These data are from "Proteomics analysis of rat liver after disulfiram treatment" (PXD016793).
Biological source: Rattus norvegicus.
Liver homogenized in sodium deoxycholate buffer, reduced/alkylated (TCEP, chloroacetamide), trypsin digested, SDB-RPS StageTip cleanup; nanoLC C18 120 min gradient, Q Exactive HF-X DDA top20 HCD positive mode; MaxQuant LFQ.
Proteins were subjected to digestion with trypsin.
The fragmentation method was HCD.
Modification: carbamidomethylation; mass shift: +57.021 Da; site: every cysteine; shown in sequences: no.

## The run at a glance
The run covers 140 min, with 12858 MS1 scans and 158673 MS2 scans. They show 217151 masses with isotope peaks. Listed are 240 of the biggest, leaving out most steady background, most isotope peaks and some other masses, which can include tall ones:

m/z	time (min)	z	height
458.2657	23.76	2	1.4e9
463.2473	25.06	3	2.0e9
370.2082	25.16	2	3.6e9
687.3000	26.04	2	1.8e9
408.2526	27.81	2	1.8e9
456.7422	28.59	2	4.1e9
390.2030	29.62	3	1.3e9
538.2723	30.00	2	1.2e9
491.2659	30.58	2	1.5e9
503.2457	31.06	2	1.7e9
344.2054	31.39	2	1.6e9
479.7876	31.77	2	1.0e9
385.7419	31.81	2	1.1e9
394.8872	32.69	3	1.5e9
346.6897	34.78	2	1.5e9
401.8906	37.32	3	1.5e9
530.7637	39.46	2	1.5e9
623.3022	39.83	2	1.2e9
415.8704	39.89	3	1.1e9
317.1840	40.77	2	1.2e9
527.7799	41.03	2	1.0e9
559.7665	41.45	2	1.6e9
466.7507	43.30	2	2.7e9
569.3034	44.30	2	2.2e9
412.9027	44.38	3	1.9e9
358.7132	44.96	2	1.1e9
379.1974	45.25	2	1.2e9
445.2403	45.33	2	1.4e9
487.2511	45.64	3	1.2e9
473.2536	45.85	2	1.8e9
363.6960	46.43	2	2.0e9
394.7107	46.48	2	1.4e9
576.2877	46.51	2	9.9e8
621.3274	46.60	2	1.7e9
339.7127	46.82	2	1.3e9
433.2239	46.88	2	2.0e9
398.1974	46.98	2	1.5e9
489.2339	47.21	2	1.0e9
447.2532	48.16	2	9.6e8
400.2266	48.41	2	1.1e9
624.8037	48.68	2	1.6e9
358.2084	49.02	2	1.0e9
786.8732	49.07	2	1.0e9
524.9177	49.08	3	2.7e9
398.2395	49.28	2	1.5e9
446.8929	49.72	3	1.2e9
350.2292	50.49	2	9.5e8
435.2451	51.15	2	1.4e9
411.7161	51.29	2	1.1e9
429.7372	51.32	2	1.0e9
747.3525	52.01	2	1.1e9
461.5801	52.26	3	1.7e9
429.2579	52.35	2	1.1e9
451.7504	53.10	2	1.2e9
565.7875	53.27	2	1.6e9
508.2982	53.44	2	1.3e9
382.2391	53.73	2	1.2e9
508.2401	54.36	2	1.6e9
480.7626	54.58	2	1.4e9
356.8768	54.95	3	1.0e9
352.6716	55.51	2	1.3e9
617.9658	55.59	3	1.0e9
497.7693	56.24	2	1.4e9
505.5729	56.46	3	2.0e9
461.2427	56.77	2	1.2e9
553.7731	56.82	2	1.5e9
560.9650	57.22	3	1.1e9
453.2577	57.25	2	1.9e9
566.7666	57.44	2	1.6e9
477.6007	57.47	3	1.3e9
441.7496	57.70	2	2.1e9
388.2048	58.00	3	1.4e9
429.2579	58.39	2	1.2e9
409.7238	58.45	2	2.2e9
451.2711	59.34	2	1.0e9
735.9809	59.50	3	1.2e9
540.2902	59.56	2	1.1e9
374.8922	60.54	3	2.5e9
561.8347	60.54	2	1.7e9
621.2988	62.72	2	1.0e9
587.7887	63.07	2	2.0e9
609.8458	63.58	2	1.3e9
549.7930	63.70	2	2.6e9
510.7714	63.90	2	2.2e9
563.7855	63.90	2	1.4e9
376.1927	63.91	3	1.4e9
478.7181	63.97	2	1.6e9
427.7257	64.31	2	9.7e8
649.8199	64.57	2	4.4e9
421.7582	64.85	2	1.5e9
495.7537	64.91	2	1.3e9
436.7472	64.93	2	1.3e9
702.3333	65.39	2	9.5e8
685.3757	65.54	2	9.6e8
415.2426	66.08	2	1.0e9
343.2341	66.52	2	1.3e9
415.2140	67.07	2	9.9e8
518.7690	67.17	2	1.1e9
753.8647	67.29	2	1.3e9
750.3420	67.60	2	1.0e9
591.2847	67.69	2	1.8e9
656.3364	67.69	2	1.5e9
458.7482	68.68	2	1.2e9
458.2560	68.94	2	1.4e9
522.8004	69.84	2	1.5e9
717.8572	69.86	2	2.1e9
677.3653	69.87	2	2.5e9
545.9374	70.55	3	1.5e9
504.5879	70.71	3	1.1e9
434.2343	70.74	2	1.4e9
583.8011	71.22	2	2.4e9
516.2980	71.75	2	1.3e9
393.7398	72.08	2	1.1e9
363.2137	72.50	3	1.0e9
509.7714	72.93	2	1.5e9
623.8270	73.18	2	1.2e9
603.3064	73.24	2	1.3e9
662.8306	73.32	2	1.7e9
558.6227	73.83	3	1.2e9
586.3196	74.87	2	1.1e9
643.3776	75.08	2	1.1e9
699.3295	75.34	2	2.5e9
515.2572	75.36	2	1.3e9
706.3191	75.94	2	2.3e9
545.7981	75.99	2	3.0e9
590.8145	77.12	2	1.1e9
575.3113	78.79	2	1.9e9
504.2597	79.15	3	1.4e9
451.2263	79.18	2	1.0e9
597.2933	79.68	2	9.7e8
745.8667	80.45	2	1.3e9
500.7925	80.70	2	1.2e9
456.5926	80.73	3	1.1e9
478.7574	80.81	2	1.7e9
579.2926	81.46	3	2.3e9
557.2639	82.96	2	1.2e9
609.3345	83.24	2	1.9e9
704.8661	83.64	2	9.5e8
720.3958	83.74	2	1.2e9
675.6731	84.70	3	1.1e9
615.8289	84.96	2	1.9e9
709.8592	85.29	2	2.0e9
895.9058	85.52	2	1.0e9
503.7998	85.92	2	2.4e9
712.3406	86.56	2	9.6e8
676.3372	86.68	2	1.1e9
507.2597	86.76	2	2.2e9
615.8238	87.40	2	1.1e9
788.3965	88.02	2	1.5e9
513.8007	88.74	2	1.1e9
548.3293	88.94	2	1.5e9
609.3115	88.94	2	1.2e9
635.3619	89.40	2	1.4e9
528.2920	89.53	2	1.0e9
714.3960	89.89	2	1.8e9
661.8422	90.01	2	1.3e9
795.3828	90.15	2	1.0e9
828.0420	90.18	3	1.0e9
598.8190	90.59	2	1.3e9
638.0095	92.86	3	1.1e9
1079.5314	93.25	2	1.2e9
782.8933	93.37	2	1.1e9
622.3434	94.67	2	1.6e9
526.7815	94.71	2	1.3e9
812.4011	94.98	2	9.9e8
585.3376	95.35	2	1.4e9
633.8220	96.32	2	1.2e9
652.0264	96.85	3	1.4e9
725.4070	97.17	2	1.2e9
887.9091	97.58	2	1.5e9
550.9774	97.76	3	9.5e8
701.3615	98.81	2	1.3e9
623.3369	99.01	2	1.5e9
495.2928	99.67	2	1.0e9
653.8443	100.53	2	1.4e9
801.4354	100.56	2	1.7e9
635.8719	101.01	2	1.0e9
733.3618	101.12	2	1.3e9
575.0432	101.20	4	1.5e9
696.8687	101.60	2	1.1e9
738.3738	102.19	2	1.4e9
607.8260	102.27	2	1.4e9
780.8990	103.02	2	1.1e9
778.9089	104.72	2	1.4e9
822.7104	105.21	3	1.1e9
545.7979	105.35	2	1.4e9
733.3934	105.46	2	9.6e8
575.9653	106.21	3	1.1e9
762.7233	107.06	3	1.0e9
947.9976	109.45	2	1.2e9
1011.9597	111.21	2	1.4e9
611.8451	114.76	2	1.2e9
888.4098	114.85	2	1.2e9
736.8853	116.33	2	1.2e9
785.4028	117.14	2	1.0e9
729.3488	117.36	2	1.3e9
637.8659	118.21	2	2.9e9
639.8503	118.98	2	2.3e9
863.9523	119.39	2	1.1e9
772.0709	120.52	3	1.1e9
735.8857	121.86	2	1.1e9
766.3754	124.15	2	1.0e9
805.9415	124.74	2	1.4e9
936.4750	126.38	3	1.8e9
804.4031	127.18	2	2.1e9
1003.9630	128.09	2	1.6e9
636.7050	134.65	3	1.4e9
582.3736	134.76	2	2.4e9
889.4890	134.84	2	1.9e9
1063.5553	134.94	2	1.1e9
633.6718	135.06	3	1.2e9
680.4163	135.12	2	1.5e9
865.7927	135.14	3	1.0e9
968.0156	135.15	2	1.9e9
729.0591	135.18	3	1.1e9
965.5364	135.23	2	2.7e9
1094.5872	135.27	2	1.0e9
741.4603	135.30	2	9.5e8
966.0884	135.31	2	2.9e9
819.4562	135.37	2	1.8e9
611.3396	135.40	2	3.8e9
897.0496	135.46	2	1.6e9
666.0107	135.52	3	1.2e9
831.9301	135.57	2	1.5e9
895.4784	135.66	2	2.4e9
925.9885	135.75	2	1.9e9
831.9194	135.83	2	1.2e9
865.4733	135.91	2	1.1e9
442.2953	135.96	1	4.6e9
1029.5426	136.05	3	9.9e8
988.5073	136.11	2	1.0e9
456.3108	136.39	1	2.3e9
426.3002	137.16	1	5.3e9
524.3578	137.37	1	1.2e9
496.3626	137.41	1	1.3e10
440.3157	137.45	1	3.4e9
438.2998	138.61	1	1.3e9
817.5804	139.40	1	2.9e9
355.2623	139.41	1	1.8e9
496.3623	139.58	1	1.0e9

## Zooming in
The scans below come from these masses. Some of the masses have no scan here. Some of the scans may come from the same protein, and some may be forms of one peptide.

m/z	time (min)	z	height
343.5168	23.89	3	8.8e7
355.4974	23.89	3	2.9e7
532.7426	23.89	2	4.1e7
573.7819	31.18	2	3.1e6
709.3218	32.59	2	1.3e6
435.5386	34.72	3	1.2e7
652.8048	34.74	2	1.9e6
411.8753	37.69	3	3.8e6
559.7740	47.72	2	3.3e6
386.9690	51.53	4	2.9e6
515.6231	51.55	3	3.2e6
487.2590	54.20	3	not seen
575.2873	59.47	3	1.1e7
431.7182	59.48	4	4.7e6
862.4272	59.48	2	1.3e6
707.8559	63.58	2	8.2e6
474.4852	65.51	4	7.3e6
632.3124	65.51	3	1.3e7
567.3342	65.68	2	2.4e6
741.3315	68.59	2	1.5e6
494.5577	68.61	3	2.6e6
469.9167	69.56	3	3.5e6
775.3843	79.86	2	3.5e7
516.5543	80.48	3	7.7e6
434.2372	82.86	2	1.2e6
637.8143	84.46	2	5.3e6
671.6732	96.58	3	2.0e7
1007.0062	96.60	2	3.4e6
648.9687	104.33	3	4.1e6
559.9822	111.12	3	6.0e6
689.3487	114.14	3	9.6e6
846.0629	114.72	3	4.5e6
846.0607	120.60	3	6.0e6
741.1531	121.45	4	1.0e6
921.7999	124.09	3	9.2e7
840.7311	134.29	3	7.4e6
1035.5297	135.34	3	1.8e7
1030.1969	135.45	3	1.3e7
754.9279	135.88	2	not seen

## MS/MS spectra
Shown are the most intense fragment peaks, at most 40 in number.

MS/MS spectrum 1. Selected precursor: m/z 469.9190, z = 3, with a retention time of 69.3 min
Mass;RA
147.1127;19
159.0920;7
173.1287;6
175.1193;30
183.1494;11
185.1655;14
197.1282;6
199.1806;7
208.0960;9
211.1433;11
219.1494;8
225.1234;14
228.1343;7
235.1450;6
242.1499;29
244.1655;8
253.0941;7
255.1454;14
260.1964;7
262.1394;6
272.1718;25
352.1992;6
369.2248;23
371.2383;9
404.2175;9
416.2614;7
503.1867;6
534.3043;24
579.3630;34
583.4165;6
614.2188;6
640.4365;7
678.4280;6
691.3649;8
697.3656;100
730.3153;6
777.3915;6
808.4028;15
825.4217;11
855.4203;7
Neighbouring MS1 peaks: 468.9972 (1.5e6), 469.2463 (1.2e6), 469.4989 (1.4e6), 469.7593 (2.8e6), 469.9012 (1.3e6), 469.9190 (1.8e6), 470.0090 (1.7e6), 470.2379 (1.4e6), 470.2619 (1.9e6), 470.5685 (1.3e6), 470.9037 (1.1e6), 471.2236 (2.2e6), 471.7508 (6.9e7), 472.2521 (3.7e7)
Leading candidate: VQYSHDVPLPPR (near certain)
Protein: Protein YIF1 (Yif1a, F7F3S4)
Labelled peaks: 175.1193 y1; 272.1718 y2; 369.2248 y3; 579.3630 y5; 678.4280 y6; 228.1343 b2; 730.3153 b6; 255.1454 y2-NH3; 352.1992 y3-NH3; 503.1867 internal-YSHD

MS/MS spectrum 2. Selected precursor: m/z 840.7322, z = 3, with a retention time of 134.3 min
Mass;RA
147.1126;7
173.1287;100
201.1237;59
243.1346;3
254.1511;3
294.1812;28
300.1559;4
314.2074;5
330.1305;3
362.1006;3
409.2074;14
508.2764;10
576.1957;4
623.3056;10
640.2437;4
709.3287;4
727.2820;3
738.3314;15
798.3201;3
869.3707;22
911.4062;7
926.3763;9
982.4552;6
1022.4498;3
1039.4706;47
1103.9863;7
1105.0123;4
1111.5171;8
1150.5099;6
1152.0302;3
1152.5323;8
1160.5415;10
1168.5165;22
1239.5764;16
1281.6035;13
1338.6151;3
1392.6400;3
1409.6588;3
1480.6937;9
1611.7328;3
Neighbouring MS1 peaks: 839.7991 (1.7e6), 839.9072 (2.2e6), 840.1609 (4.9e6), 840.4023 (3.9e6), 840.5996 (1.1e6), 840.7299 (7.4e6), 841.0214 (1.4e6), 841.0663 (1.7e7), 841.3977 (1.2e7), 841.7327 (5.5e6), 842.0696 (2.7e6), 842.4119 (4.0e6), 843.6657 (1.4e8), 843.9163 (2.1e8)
Leading candidate: TVLSANADHMAQIEGLMDDVDFK (near certain)
Protein: Hypoxia up-regulated protein 1 (Hyou1, Q63617)
Labelled peaks: 147.1126 y1; 294.1812 y2; 409.2074 y3; 508.2764 y4; 623.3056 y5; 738.3314 y6; 869.3707 y7; 982.4552 y8; 1039.4706 y9; 1168.5165 y10; 1281.6035 y11; 1409.6588 y12; 1480.6937 y13; 1611.7328 y14; 1103.9863 y20 2+; 1160.5415 y21 2+; 201.1237 b2; 314.2074 b3; 1111.5171 b11; 1239.5764 b12; 1022.4498 y9-NH3; 1150.5099 y10-H2O; 1392.6400 y12-NH3; 173.1287 a2; 243.1346 internal-IE; 300.1559 internal-IEG; 330.1305 internal-DDV; 362.1006 internal-MDD

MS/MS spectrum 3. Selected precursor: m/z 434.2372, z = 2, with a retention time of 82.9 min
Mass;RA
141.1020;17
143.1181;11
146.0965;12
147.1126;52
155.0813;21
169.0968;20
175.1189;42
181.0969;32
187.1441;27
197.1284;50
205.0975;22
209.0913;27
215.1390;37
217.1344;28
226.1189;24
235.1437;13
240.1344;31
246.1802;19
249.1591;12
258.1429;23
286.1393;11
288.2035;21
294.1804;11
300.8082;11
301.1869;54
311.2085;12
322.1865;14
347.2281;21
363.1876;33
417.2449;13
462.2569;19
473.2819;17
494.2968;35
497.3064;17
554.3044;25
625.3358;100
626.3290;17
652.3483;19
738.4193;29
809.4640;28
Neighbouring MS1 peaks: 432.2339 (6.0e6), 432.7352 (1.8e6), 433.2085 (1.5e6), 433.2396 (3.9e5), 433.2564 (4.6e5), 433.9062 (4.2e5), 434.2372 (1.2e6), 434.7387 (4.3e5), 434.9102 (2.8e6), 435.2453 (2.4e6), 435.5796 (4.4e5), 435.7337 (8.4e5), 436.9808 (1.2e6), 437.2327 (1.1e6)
Leading candidate: EIMFTVK (near certain)
Protein: Lathosterol oxidase (Sc5d, Q9EQS5)
Labelled peaks: 147.1126 y1; 246.1802 y2; 347.2281 y3; 494.2968 y4; 625.3358 y5; 738.4193 y6; 215.1390 a2

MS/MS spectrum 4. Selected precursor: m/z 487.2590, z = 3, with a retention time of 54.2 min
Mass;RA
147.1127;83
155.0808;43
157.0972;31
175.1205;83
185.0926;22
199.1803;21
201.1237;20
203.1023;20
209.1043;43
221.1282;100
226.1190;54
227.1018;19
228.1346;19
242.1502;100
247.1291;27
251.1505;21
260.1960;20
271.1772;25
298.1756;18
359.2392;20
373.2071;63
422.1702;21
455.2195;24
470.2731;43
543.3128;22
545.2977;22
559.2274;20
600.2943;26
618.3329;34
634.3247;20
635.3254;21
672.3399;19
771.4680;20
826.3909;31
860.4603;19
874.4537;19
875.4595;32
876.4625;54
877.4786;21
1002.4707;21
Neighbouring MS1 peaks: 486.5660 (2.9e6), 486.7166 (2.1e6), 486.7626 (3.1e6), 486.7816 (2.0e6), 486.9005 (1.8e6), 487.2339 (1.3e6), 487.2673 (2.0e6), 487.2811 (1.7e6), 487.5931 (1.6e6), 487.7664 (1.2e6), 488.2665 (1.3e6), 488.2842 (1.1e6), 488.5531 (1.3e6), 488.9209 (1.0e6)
Leading candidate: not identified

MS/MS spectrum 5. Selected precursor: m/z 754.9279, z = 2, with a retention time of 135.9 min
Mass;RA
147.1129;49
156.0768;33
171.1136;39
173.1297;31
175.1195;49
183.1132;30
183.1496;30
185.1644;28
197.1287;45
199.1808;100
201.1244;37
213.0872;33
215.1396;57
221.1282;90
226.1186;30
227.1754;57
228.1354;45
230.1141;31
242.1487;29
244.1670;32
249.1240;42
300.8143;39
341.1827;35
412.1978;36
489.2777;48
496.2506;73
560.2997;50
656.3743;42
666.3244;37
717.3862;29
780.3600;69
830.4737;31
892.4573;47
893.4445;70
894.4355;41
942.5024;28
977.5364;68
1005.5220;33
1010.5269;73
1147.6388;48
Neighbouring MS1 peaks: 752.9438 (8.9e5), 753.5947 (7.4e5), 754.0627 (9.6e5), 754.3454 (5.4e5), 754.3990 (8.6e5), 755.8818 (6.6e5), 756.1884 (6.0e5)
Leading candidate: TFIGIFLIDGVTGR (very likely)
Protein: ER membrane protein complex subunit 1 (Emc1, A0A8I5ZYA8)
Labelled peaks: 175.1195 y1; 489.2777 y5; 717.3862 y7; 830.4737 y8; 977.5364 y9; 1147.6388 y11; 249.1240 b2; 221.1282 a2

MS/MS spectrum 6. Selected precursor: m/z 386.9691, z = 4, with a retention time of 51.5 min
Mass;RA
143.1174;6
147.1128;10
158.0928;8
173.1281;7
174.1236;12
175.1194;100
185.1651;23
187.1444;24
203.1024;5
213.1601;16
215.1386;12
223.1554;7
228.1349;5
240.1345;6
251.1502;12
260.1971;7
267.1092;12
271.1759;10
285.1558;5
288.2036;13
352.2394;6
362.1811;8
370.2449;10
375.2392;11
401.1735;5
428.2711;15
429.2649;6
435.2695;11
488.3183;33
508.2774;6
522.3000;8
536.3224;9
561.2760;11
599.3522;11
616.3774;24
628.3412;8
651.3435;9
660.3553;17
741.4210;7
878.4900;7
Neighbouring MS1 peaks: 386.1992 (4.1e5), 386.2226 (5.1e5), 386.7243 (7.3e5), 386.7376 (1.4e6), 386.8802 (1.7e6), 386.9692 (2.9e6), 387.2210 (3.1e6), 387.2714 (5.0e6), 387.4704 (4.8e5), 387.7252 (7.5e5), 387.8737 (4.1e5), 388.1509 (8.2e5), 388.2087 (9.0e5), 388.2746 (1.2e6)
Leading candidate: TTLTLHHLSSGHLK (very likely)
Protein: ER membrane protein complex subunit 1 (Emc1, A0A8I5ZYA8)
Labelled peaks: 147.1128 y1; 260.1971 y2; 628.3412 y6; 741.4210 y7; 878.4900 y8; 508.2774 y9 2+; 203.1024 b2

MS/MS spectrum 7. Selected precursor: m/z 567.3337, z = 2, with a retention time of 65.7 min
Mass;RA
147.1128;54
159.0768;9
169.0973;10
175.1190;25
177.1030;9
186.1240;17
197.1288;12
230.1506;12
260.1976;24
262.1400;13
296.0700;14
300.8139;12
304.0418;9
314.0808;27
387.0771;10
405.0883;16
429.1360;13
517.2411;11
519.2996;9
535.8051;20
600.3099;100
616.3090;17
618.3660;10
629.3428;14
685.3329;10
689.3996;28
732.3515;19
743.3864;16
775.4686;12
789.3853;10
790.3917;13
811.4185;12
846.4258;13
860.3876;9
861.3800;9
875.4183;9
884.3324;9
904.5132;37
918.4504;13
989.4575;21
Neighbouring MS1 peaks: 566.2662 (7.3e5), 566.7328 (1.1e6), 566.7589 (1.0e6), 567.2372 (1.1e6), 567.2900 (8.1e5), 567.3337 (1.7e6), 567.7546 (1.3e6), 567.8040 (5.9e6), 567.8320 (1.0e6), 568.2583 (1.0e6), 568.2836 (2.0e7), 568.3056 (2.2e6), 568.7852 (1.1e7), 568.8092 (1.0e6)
Leading candidate: TKELVMATLK (very likely)
Protein: Ubiquinol-cytochrome-c reductase complex assembly factor 3 (Uqcc3, P0CD94)
Labelled peaks: 147.1128 y1; 260.1976 y2; 775.4686 y7; 904.5132 y8; 230.1506 b2

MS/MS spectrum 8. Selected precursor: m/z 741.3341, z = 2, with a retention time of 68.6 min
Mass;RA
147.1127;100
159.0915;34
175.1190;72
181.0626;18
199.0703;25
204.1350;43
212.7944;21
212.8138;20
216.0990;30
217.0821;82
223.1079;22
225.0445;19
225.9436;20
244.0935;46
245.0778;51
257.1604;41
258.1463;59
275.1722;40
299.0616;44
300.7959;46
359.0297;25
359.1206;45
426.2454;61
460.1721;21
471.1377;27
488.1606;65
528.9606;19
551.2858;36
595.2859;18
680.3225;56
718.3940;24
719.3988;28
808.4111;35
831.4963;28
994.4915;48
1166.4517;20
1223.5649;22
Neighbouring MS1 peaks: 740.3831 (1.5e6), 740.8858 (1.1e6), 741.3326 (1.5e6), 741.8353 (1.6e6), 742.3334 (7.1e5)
Leading candidate: DENEWKEFEQK (near certain)
Protein: Protein CDV3 homolog (Cdv3, Q5XIM5)
Labelled peaks: 147.1127 y1; 275.1722 y2; 551.2858 y4; 680.3225 y5; 808.4111 y6; 994.4915 y7; 245.0778 b2; 359.1206 b3; 488.1606 b4; 257.1604 y2-H2O; 258.1463 y2-NH3; 471.1377 b4-NH3; 217.0821 a2; 216.0990 internal-EN-CO; 244.0935 internal-EN; 159.0915 Imm-W

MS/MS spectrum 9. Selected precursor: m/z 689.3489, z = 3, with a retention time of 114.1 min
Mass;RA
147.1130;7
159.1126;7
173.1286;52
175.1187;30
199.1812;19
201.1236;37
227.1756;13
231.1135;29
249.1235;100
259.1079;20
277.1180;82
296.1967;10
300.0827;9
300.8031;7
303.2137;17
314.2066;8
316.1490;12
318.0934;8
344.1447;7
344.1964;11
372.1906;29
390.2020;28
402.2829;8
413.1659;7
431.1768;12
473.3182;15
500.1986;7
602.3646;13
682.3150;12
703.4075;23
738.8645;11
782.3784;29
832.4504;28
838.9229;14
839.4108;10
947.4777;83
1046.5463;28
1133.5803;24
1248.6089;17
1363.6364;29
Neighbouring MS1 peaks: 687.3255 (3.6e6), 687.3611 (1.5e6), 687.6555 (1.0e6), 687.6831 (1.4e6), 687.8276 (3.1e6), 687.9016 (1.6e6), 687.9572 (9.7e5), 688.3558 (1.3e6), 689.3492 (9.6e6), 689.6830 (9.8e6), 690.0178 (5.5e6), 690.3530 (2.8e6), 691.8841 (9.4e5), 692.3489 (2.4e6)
Leading candidate: EFLLSLDDSVDETEAVKR (near certain)
Protein: Arsenite-resistance protein 2 (Srrt, A0A8I6AM26)
Labelled peaks: 175.1187 y1; 303.2137 y2; 402.2829 y3; 473.3182 y4; 602.3646 y5; 832.4504 y7; 947.4777 y8; 1046.5463 y9; 1133.5803 y10; 1248.6089 y11; 682.3150 y12 2+; 738.8645 y13 2+; 782.3784 y14 2+; 838.9229 y15 2+; 277.1180 b2; 390.2020 b3; 703.4075 b6; 1363.6364 b12; 259.1079 b2-H2O; 372.1906 b3-H2O; 249.1235 a2; 173.1286 internal-LS-CO; 199.1812 internal-LL-CO; 201.1236 internal-LS; 227.1756 internal-LL; 296.1967 internal-LLS-H2O; 300.0827 internal-DDS-H2O; 314.2066 internal-LLS; 316.1490 internal-SLD; 318.0934 internal-DDS; 344.1447 internal-LDD; 431.1768 internal-SLDD

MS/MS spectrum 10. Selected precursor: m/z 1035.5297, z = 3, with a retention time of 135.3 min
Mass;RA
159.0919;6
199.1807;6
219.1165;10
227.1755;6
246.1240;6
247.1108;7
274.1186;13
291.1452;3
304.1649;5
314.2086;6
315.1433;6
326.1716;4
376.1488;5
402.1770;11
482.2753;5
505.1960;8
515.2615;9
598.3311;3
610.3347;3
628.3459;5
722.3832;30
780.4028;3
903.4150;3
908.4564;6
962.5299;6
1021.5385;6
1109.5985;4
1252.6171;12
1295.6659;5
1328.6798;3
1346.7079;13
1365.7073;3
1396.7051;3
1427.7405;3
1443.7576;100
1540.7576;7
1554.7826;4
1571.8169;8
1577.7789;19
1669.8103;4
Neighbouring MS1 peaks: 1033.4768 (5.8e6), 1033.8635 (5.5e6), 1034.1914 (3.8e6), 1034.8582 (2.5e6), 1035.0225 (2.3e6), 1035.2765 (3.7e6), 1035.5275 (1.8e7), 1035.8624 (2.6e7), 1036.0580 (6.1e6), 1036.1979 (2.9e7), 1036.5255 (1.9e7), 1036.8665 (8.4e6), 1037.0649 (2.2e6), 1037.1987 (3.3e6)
Leading candidate: M[Oxidation]VEEIGVELAVLDLPDLPEDELAHSVQK (very likely)
Protein: Hypoxia up-regulated protein 1 (Hyou1, Q63617)
Labelled peaks: 598.3311 y5; 1252.6171 y11; 1365.7073 y12; 1577.7789 y14; 247.1108 b2; 505.1960 b4; 903.4150 b8; 1396.7051 b13-H2O; 219.1165 a2; 326.1716 internal-DLP

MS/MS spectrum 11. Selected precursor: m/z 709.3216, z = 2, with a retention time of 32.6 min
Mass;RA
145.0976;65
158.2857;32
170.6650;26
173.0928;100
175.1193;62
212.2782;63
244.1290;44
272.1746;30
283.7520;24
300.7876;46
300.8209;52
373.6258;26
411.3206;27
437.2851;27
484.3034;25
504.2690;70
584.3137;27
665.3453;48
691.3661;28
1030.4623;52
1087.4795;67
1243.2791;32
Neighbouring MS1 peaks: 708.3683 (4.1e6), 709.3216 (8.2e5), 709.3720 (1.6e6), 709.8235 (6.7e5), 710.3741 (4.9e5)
Leading candidate: TAASGPDSM[Oxidation]GGPTPR (near certain)
Protein: Protein YIF1 (Yif1a, F7F3S4)
Labelled peaks: 175.1193 y1; 272.1746 y2; 584.3137 y6; 1030.4623 y10; 1087.4795 y11; 173.0928 b2; 244.1290 b3; 145.0976 a2

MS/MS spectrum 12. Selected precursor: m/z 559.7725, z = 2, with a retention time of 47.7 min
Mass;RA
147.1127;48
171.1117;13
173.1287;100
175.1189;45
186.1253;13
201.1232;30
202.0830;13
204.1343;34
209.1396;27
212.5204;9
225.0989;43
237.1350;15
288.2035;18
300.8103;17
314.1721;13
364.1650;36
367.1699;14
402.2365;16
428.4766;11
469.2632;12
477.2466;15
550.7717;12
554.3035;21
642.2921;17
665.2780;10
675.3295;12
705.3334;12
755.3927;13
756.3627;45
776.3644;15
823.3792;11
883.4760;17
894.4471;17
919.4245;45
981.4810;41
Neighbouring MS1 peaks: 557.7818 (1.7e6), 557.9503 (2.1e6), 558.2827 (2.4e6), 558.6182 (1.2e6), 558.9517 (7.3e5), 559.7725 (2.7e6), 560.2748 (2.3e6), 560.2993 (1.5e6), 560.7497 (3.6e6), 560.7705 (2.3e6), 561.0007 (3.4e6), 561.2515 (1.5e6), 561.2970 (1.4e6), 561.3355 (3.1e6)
Leading candidate: HSAAFQLCGK (near certain)
Protein: E3 ubiquitin-protein ligase (Ubr1, D5MTG9)
Labelled peaks: 147.1127 y1; 204.1343 y2; 364.1650 y3; 477.2466 y4; 894.4471 y8; 981.4810 y9; 225.0989 b2; 367.1699 b4; 642.2921 b6; 755.3927 b7; 186.1253 y2-H2O; 550.7717 parent-H2O 2+

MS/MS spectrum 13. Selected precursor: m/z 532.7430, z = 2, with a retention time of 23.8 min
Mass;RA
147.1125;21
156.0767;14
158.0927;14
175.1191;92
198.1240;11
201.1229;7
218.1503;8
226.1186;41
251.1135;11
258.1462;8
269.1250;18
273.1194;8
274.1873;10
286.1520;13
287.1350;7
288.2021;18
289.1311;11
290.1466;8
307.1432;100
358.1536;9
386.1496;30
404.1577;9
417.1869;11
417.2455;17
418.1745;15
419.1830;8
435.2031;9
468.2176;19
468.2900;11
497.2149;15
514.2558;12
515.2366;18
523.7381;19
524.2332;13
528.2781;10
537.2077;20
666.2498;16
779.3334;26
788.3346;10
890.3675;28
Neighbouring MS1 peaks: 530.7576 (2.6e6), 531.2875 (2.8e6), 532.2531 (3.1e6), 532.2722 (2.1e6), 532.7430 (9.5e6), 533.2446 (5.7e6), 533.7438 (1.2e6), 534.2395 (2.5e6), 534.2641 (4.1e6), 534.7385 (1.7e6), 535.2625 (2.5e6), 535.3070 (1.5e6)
Leading candidate: ERLESCDR (near certain)
Protein: Cytochrome b-c1 complex subunit 6, mitochondrial (Uqcrh, Q5M9I5)
Labelled peaks: 175.1191 y1; 290.1466 y2; 537.2077 y4; 666.2498 y5; 779.3334 y6; 468.2176 y7 2+; 286.1520 b2; 528.2781 b4; 890.3675 b7; 158.0927 y1-NH3; 273.1194 y2-NH3; 269.1250 b2-NH3; 523.7381 parent-H2O 2+; 524.2332 parent-NH3 2+

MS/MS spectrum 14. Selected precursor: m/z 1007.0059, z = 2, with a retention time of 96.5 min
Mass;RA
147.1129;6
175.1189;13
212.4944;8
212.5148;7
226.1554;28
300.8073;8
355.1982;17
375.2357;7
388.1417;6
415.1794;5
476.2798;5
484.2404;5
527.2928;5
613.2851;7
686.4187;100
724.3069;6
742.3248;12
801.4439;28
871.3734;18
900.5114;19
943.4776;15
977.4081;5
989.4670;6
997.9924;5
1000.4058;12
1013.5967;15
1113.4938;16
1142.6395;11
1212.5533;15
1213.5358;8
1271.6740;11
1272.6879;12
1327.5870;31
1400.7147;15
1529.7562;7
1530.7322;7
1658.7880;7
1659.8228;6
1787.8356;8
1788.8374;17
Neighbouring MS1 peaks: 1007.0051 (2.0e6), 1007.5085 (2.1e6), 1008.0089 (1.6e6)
Leading candidate: PKEEEEEELVDPLTTVR (near certain)
Protein: Cytochrome b-c1 complex subunit 6, mitochondrial (Uqcrh, Q5M9I5)
Labelled peaks: 175.1189 y1; 375.2357 y3; 476.2798 y4; 686.4187 y6; 801.4439 y7; 900.5114 y8; 1013.5967 y9; 1142.6395 y10; 1271.6740 y11; 1400.7147 y12; 1529.7562 y13; 1658.7880 y14; 1787.8356 y15; 226.1554 b2; 355.1982 b3; 484.2404 b4; 613.2851 b5; 742.3248 b6; 871.3734 b7; 1000.4058 b8; 1113.4938 b9; 1212.5533 b10; 1327.5870 b11; 724.3069 b6-H2O; 997.9924 parent-H2O 2+; 1272.6879 y11 M+1; 1788.8374 y15 M+1

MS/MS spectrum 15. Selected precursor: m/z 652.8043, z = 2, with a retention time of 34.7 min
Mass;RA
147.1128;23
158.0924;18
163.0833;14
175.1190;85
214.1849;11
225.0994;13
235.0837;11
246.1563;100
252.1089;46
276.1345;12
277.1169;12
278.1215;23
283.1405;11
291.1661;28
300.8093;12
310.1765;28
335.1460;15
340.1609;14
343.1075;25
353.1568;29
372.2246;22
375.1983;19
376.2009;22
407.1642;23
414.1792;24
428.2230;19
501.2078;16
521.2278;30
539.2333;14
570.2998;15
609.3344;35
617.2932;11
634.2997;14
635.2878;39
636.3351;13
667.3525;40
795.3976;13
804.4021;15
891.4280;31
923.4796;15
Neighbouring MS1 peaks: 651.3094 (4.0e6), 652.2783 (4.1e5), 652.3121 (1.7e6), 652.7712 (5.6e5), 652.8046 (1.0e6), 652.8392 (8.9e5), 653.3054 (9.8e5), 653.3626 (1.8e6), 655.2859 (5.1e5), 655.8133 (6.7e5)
Leading candidate: [Acetyl]-AYHSGYGVHGSK (near certain)
Protein: Protein YIF1 (Yif1a, F7F3S4)
Labelled peaks: 147.1128 y1; 291.1661 y3; 428.2230 y4; 804.4021 y8; 891.4280 y9; 277.1169 b2; 414.1792 b3; 501.2078 b4

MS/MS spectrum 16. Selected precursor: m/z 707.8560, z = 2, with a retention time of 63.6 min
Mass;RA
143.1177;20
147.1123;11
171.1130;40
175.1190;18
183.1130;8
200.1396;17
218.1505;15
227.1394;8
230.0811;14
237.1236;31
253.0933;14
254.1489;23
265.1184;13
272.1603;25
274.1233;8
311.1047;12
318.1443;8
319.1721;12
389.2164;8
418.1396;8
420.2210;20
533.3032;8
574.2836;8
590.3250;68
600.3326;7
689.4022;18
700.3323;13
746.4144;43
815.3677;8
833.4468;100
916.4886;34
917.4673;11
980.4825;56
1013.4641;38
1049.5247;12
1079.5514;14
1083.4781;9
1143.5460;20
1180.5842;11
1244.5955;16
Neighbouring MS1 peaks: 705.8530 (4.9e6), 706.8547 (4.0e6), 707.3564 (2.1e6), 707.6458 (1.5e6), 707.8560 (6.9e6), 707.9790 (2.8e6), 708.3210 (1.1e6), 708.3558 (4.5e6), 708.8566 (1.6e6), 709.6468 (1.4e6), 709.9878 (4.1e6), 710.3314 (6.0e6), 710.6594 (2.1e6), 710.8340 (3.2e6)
Leading candidate: VATYM[Oxidation]SGVGLTGSR (near certain)
Protein: Uridine diphosphate glucose pyrophosphatase NUDT14 (Nudt14, D4A1D4)
Labelled peaks: 175.1190 y1; 319.1721 y3; 420.2210 y4; 533.3032 y5; 590.3250 y6; 746.4144 y8; 833.4468 y9; 980.4825 y10; 1143.5460 y11; 1244.5955 y12; 171.1130 b2; 272.1603 b3; 916.4886 y10-CH4SO; 1079.5514 y11-CH4SO; 254.1489 b3-H2O; 143.1177 a2; 237.1236 internal-TY-CO; 265.1184 internal-TY; 311.1047 internal-YM[Oxidation]

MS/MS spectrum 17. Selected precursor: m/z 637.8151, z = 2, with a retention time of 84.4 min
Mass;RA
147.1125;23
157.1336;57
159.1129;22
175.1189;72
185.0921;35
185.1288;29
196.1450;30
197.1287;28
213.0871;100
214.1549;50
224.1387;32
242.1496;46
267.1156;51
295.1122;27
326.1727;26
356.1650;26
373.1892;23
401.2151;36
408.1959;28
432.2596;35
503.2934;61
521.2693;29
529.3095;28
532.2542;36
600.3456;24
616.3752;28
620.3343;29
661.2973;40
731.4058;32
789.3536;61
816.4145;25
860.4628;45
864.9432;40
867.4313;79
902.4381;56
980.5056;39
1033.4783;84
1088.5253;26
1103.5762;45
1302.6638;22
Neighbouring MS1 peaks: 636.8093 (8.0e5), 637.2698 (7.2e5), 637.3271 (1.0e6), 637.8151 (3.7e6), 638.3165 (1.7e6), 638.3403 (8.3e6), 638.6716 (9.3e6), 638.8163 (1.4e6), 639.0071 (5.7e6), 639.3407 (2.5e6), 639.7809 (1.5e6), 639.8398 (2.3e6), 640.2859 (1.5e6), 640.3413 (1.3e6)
Leading candidate: QLMLQEMPER (near certain)
Protein: Ubiquinol-cytochrome-c reductase complex assembly factor 3 (Uqcc3, P0CD94)
Labelled peaks: 175.1189 y1; 401.2151 y3; 532.2542 y4; 661.2973 y5; 789.3536 y6; 902.4381 y7; 1033.4783 y8; 242.1496 b2; 373.1892 b3; 224.1387 b2-H2O; 356.1650 b3-NH3; 214.1549 a2
Probable second peptide in the scan: IAPDLTAQDKEDIASVAR (3+), giving 185.1288 b2; 503.2934 y5; 616.3752 y6; 731.4058 y7; 1302.6638 y12

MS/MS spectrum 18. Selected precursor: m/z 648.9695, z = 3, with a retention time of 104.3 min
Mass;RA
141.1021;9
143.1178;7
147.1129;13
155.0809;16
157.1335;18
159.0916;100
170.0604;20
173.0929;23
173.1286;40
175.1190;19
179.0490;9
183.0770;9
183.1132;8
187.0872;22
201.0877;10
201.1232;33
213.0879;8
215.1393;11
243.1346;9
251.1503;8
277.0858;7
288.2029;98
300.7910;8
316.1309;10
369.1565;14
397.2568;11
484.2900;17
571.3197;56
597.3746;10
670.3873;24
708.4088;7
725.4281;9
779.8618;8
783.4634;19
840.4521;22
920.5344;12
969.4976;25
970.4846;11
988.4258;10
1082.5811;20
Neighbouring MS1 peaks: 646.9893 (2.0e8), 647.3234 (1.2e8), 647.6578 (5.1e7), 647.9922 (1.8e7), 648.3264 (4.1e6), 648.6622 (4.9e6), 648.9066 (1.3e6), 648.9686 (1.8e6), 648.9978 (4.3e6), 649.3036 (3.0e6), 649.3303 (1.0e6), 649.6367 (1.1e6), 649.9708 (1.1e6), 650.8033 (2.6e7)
Leading candidate: EAWEECGYHLVPADLR (near certain)
Protein: Uridine diphosphate glucose pyrophosphatase NUDT14 (Nudt14, D4A1D4)
Labelled peaks: 175.1190 y1; 288.2029 y2; 571.3197 y5; 670.3873 y6; 783.4634 y7; 920.5344 y8; 779.8618 y13 2+; 201.0877 b2; 183.0770 b2-H2O; 369.1565 b3-H2O; 173.0929 a2; 251.1503 internal-HL; 316.1309 internal-WE; 159.0916 Imm-W
Probable second peptide in the scan: ISIEM[Oxidation]NGTLEDQLSHLK (3+), giving 147.1129 y1; 201.1232 b2; 397.2568 y3; 484.2900 y4; 597.3746 y5; 725.4281 y6; 840.4521 y7; 969.4976 y8; 1082.5811 y9

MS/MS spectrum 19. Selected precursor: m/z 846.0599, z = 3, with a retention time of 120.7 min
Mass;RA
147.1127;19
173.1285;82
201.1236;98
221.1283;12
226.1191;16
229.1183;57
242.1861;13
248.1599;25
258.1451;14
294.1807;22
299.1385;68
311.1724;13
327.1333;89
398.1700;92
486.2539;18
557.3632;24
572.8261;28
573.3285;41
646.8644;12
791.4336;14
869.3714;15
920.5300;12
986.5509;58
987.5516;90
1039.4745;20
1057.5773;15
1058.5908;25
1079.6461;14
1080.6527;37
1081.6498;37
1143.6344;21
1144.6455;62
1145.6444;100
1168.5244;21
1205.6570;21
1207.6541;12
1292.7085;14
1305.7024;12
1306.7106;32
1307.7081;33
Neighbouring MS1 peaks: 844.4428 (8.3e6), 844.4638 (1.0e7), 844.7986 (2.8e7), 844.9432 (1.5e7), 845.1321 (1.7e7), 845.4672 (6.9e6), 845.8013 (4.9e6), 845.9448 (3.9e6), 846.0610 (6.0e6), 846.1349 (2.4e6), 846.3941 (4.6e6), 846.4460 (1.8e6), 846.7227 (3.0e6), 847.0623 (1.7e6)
Relative to scan 2, the neutral mass is about 15.98 Da heavier. Shared peaks include scan 2's b2, y1, y2, y7, y9 and y10.
Leading candidate: TVLSANADHM[Oxidation]AQIEGLMDDVDFK (very likely)
Protein: Hypoxia up-regulated protein 1 (Hyou1, Q63617)
Labelled peaks: 147.1127 y1; 294.1807 y2; 869.3714 y7; 1039.4745 y9; 1168.5244 y10; 201.1236 b2; 173.1285 a2

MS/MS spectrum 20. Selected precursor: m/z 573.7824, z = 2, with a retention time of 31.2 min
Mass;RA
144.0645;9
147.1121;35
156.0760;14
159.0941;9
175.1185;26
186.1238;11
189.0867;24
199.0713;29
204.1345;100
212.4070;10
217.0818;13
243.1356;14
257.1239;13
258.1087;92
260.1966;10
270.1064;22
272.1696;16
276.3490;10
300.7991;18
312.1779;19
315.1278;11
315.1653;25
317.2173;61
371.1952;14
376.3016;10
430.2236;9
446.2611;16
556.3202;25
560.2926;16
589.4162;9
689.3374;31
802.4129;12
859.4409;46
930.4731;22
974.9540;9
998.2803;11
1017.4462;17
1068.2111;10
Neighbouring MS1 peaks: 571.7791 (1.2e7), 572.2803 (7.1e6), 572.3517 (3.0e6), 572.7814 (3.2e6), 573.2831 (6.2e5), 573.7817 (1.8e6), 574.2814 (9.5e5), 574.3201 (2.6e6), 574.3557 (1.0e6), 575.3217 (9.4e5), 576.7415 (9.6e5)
Leading candidate: DTAGLECKPR (near certain)
Protein: Arsenite-resistance protein 2 (Srrt, A0A8I6AM26)
Labelled peaks: 175.1185 y1; 272.1696 y2; 560.2926 y4; 689.3374 y5; 802.4129 y6; 859.4409 y7; 430.2236 y7 2+; 930.4731 y8; 217.0818 b2; 199.0713 b2-H2O; 270.1064 b3-H2O; 189.0867 a2

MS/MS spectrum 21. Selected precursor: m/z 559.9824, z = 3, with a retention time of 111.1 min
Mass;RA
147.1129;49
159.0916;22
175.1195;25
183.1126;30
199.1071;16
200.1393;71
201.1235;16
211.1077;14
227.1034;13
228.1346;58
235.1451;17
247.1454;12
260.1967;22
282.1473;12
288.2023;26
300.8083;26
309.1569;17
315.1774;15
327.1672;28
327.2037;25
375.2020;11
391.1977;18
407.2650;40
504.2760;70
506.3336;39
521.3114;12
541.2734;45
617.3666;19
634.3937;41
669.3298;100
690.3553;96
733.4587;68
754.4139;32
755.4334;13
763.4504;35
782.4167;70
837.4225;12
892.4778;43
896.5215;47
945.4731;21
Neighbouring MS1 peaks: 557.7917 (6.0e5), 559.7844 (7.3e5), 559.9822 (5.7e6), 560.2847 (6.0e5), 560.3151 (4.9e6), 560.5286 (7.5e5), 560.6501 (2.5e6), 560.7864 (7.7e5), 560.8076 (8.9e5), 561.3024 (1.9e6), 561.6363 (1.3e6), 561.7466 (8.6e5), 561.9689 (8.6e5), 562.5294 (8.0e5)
Leading candidate: GTRPEQLYVQVFLK (near certain)
Protein: ER membrane protein complex subunit 1 (Emc1, A0A8I5ZYA8)
Labelled peaks: 147.1129 y1; 260.1967 y2; 407.2650 y3; 506.3336 y4; 634.3937 y5; 733.4587 y6; 896.5215 y7; 315.1774 b3; 541.2734 b5; 669.3298 b6; 782.4167 b7; 945.4731 b8; 617.3666 y5-NH3; 199.1071 internal-PE-CO; 200.1393 internal-VQ-CO; 227.1034 internal-PE; 228.1346 internal-VQ; 247.1454 internal-VF; 327.2037 internal-VQV; 375.2020 internal-QVF; 391.1977 internal-YVQ

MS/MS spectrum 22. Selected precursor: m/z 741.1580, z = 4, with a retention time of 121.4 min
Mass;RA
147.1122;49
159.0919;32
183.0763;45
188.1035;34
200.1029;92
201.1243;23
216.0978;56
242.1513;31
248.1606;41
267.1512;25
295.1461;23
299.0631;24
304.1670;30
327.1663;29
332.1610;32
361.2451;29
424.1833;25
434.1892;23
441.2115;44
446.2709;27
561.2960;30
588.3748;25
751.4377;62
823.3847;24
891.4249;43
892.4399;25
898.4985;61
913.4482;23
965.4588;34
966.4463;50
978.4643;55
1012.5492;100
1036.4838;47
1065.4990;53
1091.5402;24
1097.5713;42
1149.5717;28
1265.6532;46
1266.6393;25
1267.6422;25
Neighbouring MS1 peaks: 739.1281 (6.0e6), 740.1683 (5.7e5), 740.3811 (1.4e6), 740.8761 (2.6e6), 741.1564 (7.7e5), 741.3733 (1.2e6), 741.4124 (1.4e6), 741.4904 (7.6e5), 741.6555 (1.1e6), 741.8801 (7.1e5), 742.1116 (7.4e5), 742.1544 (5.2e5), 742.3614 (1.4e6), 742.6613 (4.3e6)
Leading candidate: AQFFLQLSPGHYALLHYHHGAVTLLK (toss-up)
Protein: ER membrane protein complex subunit 1 (Emc1, A0A8I5ZYA8), if the peptide is right
Labelled peaks: 147.1122 y1; 751.4377 y13 2+; 200.1029 b2; 183.0763 b2-NH3
Probable second peptide in the scan: GHSHFVSDVVISSDGQFALSGSWDGTLR (4+), giving 446.2709 y4; 561.2960 y5; 966.4463 b9; 978.4643 y9

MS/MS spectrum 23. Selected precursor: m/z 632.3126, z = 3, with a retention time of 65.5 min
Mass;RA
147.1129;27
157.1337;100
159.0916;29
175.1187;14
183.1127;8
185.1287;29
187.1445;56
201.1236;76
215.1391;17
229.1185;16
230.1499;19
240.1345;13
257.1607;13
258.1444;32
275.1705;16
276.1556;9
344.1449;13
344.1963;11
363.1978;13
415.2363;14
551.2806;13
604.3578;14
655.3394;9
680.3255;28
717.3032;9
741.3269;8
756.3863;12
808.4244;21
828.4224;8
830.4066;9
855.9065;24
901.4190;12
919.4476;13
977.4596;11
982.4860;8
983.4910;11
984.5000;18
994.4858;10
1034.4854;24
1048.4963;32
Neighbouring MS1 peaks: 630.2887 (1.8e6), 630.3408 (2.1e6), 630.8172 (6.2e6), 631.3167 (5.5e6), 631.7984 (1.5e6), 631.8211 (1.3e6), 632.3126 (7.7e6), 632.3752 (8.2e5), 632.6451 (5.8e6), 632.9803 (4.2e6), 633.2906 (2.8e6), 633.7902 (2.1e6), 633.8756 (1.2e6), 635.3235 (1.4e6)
Compared with scan 8, the neutral mass is about 413.26 Da heavier. Recurring here: scan 8's y1, y2, y4, y5, y6 and y7. Shifted by that mass: scan 8's b4 to 901.4190 (b8 here).
Leading candidate: AITKDENEWKEFEQK (near certain)
Protein: Protein CDV3 homolog (Cdv3, Q5XIM5)
Labelled peaks: 147.1129 y1; 275.1705 y2; 551.2806 y4; 680.3255 y5; 808.4244 y6; 994.4858 y7; 741.3269 y11 2+; 855.9065 y13 2+; 185.1287 b2; 901.4190 b8; 257.1607 y2-H2O; 258.1444 y2-NH3; 977.4596 y7-NH3; 157.1337 a2; 187.1445 internal-IT-CO; 215.1391 internal-IT; 230.1499 internal-TK; 159.0916 Imm-W
Probable second peptide in the scan: DLDYTHLEEK (2+), giving 229.1185 b2; 276.1556 y2; 344.1449 b3; 655.3394 y5; 756.3863 y6; 919.4476 y7

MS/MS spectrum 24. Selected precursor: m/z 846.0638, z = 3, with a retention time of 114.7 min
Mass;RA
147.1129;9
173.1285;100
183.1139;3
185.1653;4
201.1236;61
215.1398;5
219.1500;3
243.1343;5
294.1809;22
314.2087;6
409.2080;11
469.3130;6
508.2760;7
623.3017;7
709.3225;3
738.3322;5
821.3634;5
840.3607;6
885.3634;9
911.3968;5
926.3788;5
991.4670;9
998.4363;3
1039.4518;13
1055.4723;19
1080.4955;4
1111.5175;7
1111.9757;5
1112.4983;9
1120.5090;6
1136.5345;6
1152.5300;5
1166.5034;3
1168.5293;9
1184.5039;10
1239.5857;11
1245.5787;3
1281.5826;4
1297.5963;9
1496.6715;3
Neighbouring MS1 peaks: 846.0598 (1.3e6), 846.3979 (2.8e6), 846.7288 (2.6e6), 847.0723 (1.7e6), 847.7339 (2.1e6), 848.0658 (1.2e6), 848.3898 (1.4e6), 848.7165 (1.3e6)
The same precursor as scan 19, but 6 min earlier. A modification may sit on another residue here, which would move the fragments between the two sites. Shared peaks include scan 19's b2, y1 and y2.
Leading candidate: TVLSANADHMAQIEGLM[Oxidation]DDVDFK (near certain)
Protein: Hypoxia up-regulated protein 1 (Hyou1, Q63617)
Labelled peaks: 147.1129 y1; 294.1809 y2; 409.2080 y3; 508.2760 y4; 623.3017 y5; 738.3322 y6; 885.3634 y7; 998.4363 y8; 1055.4723 y9; 1184.5039 y10; 1297.5963 y11; 1111.9757 y20 2+; 1168.5293 y21 2+; 201.1236 b2; 314.2087 b3; 1111.5175 b11; 1239.5857 b12; 821.3634 y7-CH4SO; 991.4670 y9-CH4SO; 1120.5090 y10-CH4SO; 1166.5034 y10-H2O; 1136.5345 y21-CH4SO 2+; 183.1139 b2-H2O; 173.1285 a2; 215.1398 internal-IE-CO; 243.1343 internal-IE

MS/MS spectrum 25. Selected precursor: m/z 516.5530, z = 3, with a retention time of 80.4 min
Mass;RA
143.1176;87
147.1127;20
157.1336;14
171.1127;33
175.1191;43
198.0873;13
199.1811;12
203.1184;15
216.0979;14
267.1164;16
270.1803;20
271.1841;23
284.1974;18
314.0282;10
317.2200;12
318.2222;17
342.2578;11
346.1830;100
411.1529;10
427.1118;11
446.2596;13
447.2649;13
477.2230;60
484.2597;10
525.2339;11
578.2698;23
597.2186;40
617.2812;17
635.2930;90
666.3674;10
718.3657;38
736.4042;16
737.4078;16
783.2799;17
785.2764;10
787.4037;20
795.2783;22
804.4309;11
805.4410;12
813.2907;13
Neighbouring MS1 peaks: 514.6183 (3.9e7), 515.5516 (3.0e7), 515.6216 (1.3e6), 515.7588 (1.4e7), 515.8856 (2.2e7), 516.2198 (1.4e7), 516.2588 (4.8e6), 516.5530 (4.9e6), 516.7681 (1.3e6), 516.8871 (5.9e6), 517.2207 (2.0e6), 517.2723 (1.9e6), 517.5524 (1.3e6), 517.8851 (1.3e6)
Leading candidate: unassigned

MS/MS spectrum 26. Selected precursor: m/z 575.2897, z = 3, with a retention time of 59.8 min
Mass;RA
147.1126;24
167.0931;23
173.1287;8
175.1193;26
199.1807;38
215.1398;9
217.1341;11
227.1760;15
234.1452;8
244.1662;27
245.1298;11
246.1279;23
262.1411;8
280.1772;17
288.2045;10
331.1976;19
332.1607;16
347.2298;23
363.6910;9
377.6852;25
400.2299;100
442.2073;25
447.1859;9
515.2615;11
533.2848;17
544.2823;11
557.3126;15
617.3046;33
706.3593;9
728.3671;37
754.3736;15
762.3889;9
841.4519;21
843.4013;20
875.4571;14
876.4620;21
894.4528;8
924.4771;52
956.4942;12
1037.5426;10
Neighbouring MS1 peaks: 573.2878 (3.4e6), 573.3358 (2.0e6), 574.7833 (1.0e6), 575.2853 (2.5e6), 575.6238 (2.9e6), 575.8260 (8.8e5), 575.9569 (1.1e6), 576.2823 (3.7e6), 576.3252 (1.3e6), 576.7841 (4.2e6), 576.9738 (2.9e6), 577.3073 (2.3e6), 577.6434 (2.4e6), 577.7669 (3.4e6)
Leading candidate: SRFPEHELNVDPQR (near certain)
Protein: Hypoxia up-regulated protein 1 (Hyou1, Q63617)
Labelled peaks: 175.1193 y1; 400.2299 y3; 515.2615 y4; 728.3671 y6; 841.4519 y7; 617.3046 b5; 377.6852 b6 2+; 442.2073 b7 2+

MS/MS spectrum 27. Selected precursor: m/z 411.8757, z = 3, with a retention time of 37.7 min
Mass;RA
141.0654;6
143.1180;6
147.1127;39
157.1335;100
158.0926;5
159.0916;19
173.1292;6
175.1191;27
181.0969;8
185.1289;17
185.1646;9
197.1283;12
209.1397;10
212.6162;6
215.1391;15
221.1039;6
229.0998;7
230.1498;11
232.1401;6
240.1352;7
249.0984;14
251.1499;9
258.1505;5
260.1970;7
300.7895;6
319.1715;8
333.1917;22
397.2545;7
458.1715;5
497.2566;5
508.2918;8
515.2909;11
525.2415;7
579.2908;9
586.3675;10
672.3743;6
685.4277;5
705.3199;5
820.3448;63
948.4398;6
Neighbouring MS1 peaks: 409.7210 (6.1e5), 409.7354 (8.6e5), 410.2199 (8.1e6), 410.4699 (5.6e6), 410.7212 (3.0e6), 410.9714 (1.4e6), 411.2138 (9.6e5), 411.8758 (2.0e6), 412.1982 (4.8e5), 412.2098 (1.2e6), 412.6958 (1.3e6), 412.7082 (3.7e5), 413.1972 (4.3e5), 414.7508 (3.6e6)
Leading candidate: AITKDENEWK (near certain)
Protein: Protein CDV3 homolog (Cdv3, Q5XIM5)
Labelled peaks: 147.1127 y1; 333.1917 y2; 705.3199 y5; 820.3448 y6; 948.4398 y7; 185.1289 b2; 157.1335 a2; 197.1283 internal-IT-H2O; 215.1391 internal-IT; 230.1498 internal-TK; 159.0916 Imm-W

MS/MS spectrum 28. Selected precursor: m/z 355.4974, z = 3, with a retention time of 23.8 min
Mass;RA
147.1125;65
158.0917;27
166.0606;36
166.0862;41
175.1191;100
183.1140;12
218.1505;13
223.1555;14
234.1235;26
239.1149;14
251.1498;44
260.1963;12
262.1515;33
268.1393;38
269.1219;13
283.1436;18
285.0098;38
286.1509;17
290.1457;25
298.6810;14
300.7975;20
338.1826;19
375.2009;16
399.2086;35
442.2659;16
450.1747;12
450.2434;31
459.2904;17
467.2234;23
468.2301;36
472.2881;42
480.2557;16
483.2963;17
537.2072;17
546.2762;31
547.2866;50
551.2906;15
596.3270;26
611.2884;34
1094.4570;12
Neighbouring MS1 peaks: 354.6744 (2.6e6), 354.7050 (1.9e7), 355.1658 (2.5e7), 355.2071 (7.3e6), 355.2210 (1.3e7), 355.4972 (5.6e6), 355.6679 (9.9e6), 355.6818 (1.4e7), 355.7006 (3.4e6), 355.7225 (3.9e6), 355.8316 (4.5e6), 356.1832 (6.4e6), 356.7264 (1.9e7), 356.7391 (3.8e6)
Same neutral mass as scan 13, at another charge and at about the same time. The peaks in common include scan 13's b2, y1, y2 and y4.
Leading candidate: ERLESCDR (near certain)
Protein: Cytochrome b-c1 complex subunit 6, mitochondrial (Uqcrh, Q5M9I5)
Labelled peaks: 175.1191 y1; 290.1457 y2; 450.1747 y3; 537.2072 y4; 286.1509 b2; 158.0917 y1-NH3; 268.1393 b2-H2O; 269.1219 b2-NH3

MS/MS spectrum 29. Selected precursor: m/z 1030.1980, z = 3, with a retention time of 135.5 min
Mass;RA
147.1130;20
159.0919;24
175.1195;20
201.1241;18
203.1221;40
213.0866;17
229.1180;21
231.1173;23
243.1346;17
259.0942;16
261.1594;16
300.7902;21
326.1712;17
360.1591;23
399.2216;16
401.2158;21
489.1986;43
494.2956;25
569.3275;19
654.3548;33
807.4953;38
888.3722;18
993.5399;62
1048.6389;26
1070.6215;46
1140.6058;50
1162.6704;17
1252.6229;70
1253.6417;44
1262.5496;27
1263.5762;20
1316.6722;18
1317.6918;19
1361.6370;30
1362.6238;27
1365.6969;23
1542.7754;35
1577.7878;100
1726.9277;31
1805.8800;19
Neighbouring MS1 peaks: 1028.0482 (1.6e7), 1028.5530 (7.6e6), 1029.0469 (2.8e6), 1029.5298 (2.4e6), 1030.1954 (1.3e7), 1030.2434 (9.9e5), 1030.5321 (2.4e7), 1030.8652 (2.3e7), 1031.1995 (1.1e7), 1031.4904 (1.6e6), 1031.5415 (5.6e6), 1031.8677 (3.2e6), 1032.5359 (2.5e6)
Compared with scan 10, this peptide measures about 16.00 Da lighter. Recurring here: scan 10's y11, y12 and y14. Moved by the same mass: that scan's b2 to 231.1173, b4 to 489.1986.
Leading candidate: MVEEIGVELAVLDLPDLPEDELAHSVQK (very likely)
Protein: Hypoxia up-regulated protein 1 (Hyou1, Q63617)
Labelled peaks: 147.1130 y1; 1252.6229 y11; 1365.6969 y12; 1577.7878 y14; 1805.8800 y16; 231.1173 b2; 360.1591 b3; 489.1986 b4; 203.1221 a2; 326.1712 internal-DLP; 399.2216 internal-EIGV

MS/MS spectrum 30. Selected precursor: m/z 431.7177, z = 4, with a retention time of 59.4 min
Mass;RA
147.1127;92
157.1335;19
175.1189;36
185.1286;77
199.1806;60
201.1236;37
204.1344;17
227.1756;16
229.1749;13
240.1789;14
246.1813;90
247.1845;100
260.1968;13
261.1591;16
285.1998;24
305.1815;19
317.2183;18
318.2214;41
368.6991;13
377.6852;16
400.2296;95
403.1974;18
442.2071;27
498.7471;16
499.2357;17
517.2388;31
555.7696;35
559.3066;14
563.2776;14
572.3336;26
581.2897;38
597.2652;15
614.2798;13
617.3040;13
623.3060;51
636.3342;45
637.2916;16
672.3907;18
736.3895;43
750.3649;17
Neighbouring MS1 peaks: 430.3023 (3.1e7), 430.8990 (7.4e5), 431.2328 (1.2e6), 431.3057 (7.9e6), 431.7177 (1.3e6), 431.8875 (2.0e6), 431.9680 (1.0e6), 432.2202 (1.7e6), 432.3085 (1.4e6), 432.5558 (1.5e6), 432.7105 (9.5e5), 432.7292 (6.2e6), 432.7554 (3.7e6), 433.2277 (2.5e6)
The same neutral mass as scan 26, at another charge and at about the same time. Shared peaks include that scan's b5, b6 2+, b7 2+, y1 and y3.
Leading candidate: SRFPEHELNVDPQR (near certain)
Protein: Hypoxia up-regulated protein 1 (Hyou1, Q63617)
Labelled peaks: 175.1189 y1; 400.2296 y3; 617.3040 b5; 377.6852 b6 2+; 442.2071 b7 2+; 498.7471 b8 2+; 555.7696 b9 2+

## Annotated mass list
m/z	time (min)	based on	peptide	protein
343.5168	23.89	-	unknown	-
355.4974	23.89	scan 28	ERLESCDR	Uqcrh
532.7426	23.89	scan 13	ERLESCDR	Uqcrh
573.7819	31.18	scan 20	DTAGLECKPR	Srrt
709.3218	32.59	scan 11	TAASGPDSM[Oxidation]GGPTPR	Yif1a
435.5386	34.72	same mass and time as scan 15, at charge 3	[Acetyl]-AYHSGYGVHGSK	Yif1a
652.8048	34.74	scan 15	[Acetyl]-AYHSGYGVHGSK	Yif1a
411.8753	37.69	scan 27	AITKDENEWK	Cdv3
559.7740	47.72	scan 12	HSAAFQLCGK	Ubr1
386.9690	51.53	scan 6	TTLTLHHLSSGHLK	Emc1
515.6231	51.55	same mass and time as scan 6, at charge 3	TTLTLHHLSSGHLK	Emc1
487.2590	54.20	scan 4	unknown	-
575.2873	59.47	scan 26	SRFPEHELNVDPQR	Hyou1
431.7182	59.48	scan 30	SRFPEHELNVDPQR	Hyou1
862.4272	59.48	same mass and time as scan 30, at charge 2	SRFPEHELNVDPQR	Hyou1
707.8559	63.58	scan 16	VATYM[Oxidation]SGVGLTGSR	Nudt14
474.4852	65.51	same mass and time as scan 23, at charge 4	AITKDENEWKEFEQK	Cdv3
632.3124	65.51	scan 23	AITKDENEWKEFEQK	Cdv3
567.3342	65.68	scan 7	TKELVMATLK	Uqcc3
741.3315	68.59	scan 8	DENEWKEFEQK	Cdv3
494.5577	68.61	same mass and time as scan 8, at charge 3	DENEWKEFEQK	Cdv3
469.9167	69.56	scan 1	VQYSHDVPLPPR	Yif1a
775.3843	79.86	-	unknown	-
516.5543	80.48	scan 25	unknown	-
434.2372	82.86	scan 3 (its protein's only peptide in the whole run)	EIMFTVK	Sc5d (rests on one peptide)
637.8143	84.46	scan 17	QLMLQEMPER	Uqcc3
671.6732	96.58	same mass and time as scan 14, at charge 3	PKEEEEEELVDPLTTVR	Uqcrh
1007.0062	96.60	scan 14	PKEEEEEELVDPLTTVR	Uqcrh
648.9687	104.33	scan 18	EAWEECGYHLVPADLR	Nudt14
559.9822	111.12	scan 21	GTRPEQLYVQVFLK	Emc1
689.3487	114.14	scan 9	EFLLSLDDSVDETEAVKR	Srrt
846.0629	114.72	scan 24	TVLSANADHMAQIEGLM[Oxidation]DDVDFK	Hyou1
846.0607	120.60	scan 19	TVLSANADHM[Oxidation]AQIEGLMDDVDFK	Hyou1
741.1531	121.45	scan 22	AQFFLQLSPGHYALLHYHHGAVTLLK (uncertain)	Emc1, if the peptide is right
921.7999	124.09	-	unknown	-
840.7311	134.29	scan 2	TVLSANADHMAQIEGLMDDVDFK	Hyou1
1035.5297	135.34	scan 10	M[Oxidation]VEEIGVELAVLDLPDLPEDELAHSVQK	Hyou1
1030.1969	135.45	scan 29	MVEEIGVELAVLDLPDLPEDELAHSVQK	Hyou1
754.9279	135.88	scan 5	TFIGIFLIDGVTGR	Emc1

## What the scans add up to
- Scans 1, 11 and 15: 3 peptides of Protein YIF1 (Yif1a, F7F3S4). These scans cover residues 2-13, 120-131 and 251-265 of its 293 residues.
- Scans 2, 10, 19, 24, 26, 29 and 30: 3 peptides of Hypoxia up-regulated protein 1 (Hyou1, Q63617). These scans cover residues 118-131, 318-340 and 695-722 of its 999 residues.
- Scans 5, 6 and 21: 3 peptides of ER membrane protein complex subunit 1 (Emc1, A0A8I5ZYA8). These scans cover residues 149-162, 399-412 and 758-771 of its 996 residues. Scan 22 may belong here too.
- Scans 7 and 17: 2 peptides of Ubiquinol-cytochrome-c reductase complex assembly factor 3 (Uqcc3, P0CD94). These scans cover residues 36-45 and 56-65 of its 89 residues.
- Scans 8, 23 and 27: 3 peptides of Protein CDV3 homolog (Cdv3, Q5XIM5). These scans cover residues 102-116 of its 236 residues.
- Scans 9 and 20: 2 peptides of Arsenite-resistance protein 2 (Srrt, A0A8I6AM26). These scans cover residues 154-171 and 405-414 of its 874 residues.
- Scans 13, 14 and 28: 2 peptides of Cytochrome b-c1 complex subunit 6, mitochondrial (Uqcrh, Q5M9I5). These scans cover residues 16-32 and 46-53 of its 89 residues.
- Scans 16 and 18: 2 peptides of Uridine diphosphate glucose pyrophosphatase NUDT14 (Nudt14, D4A1D4). These scans cover residues 122-137 and 139-152 of its 222 residues.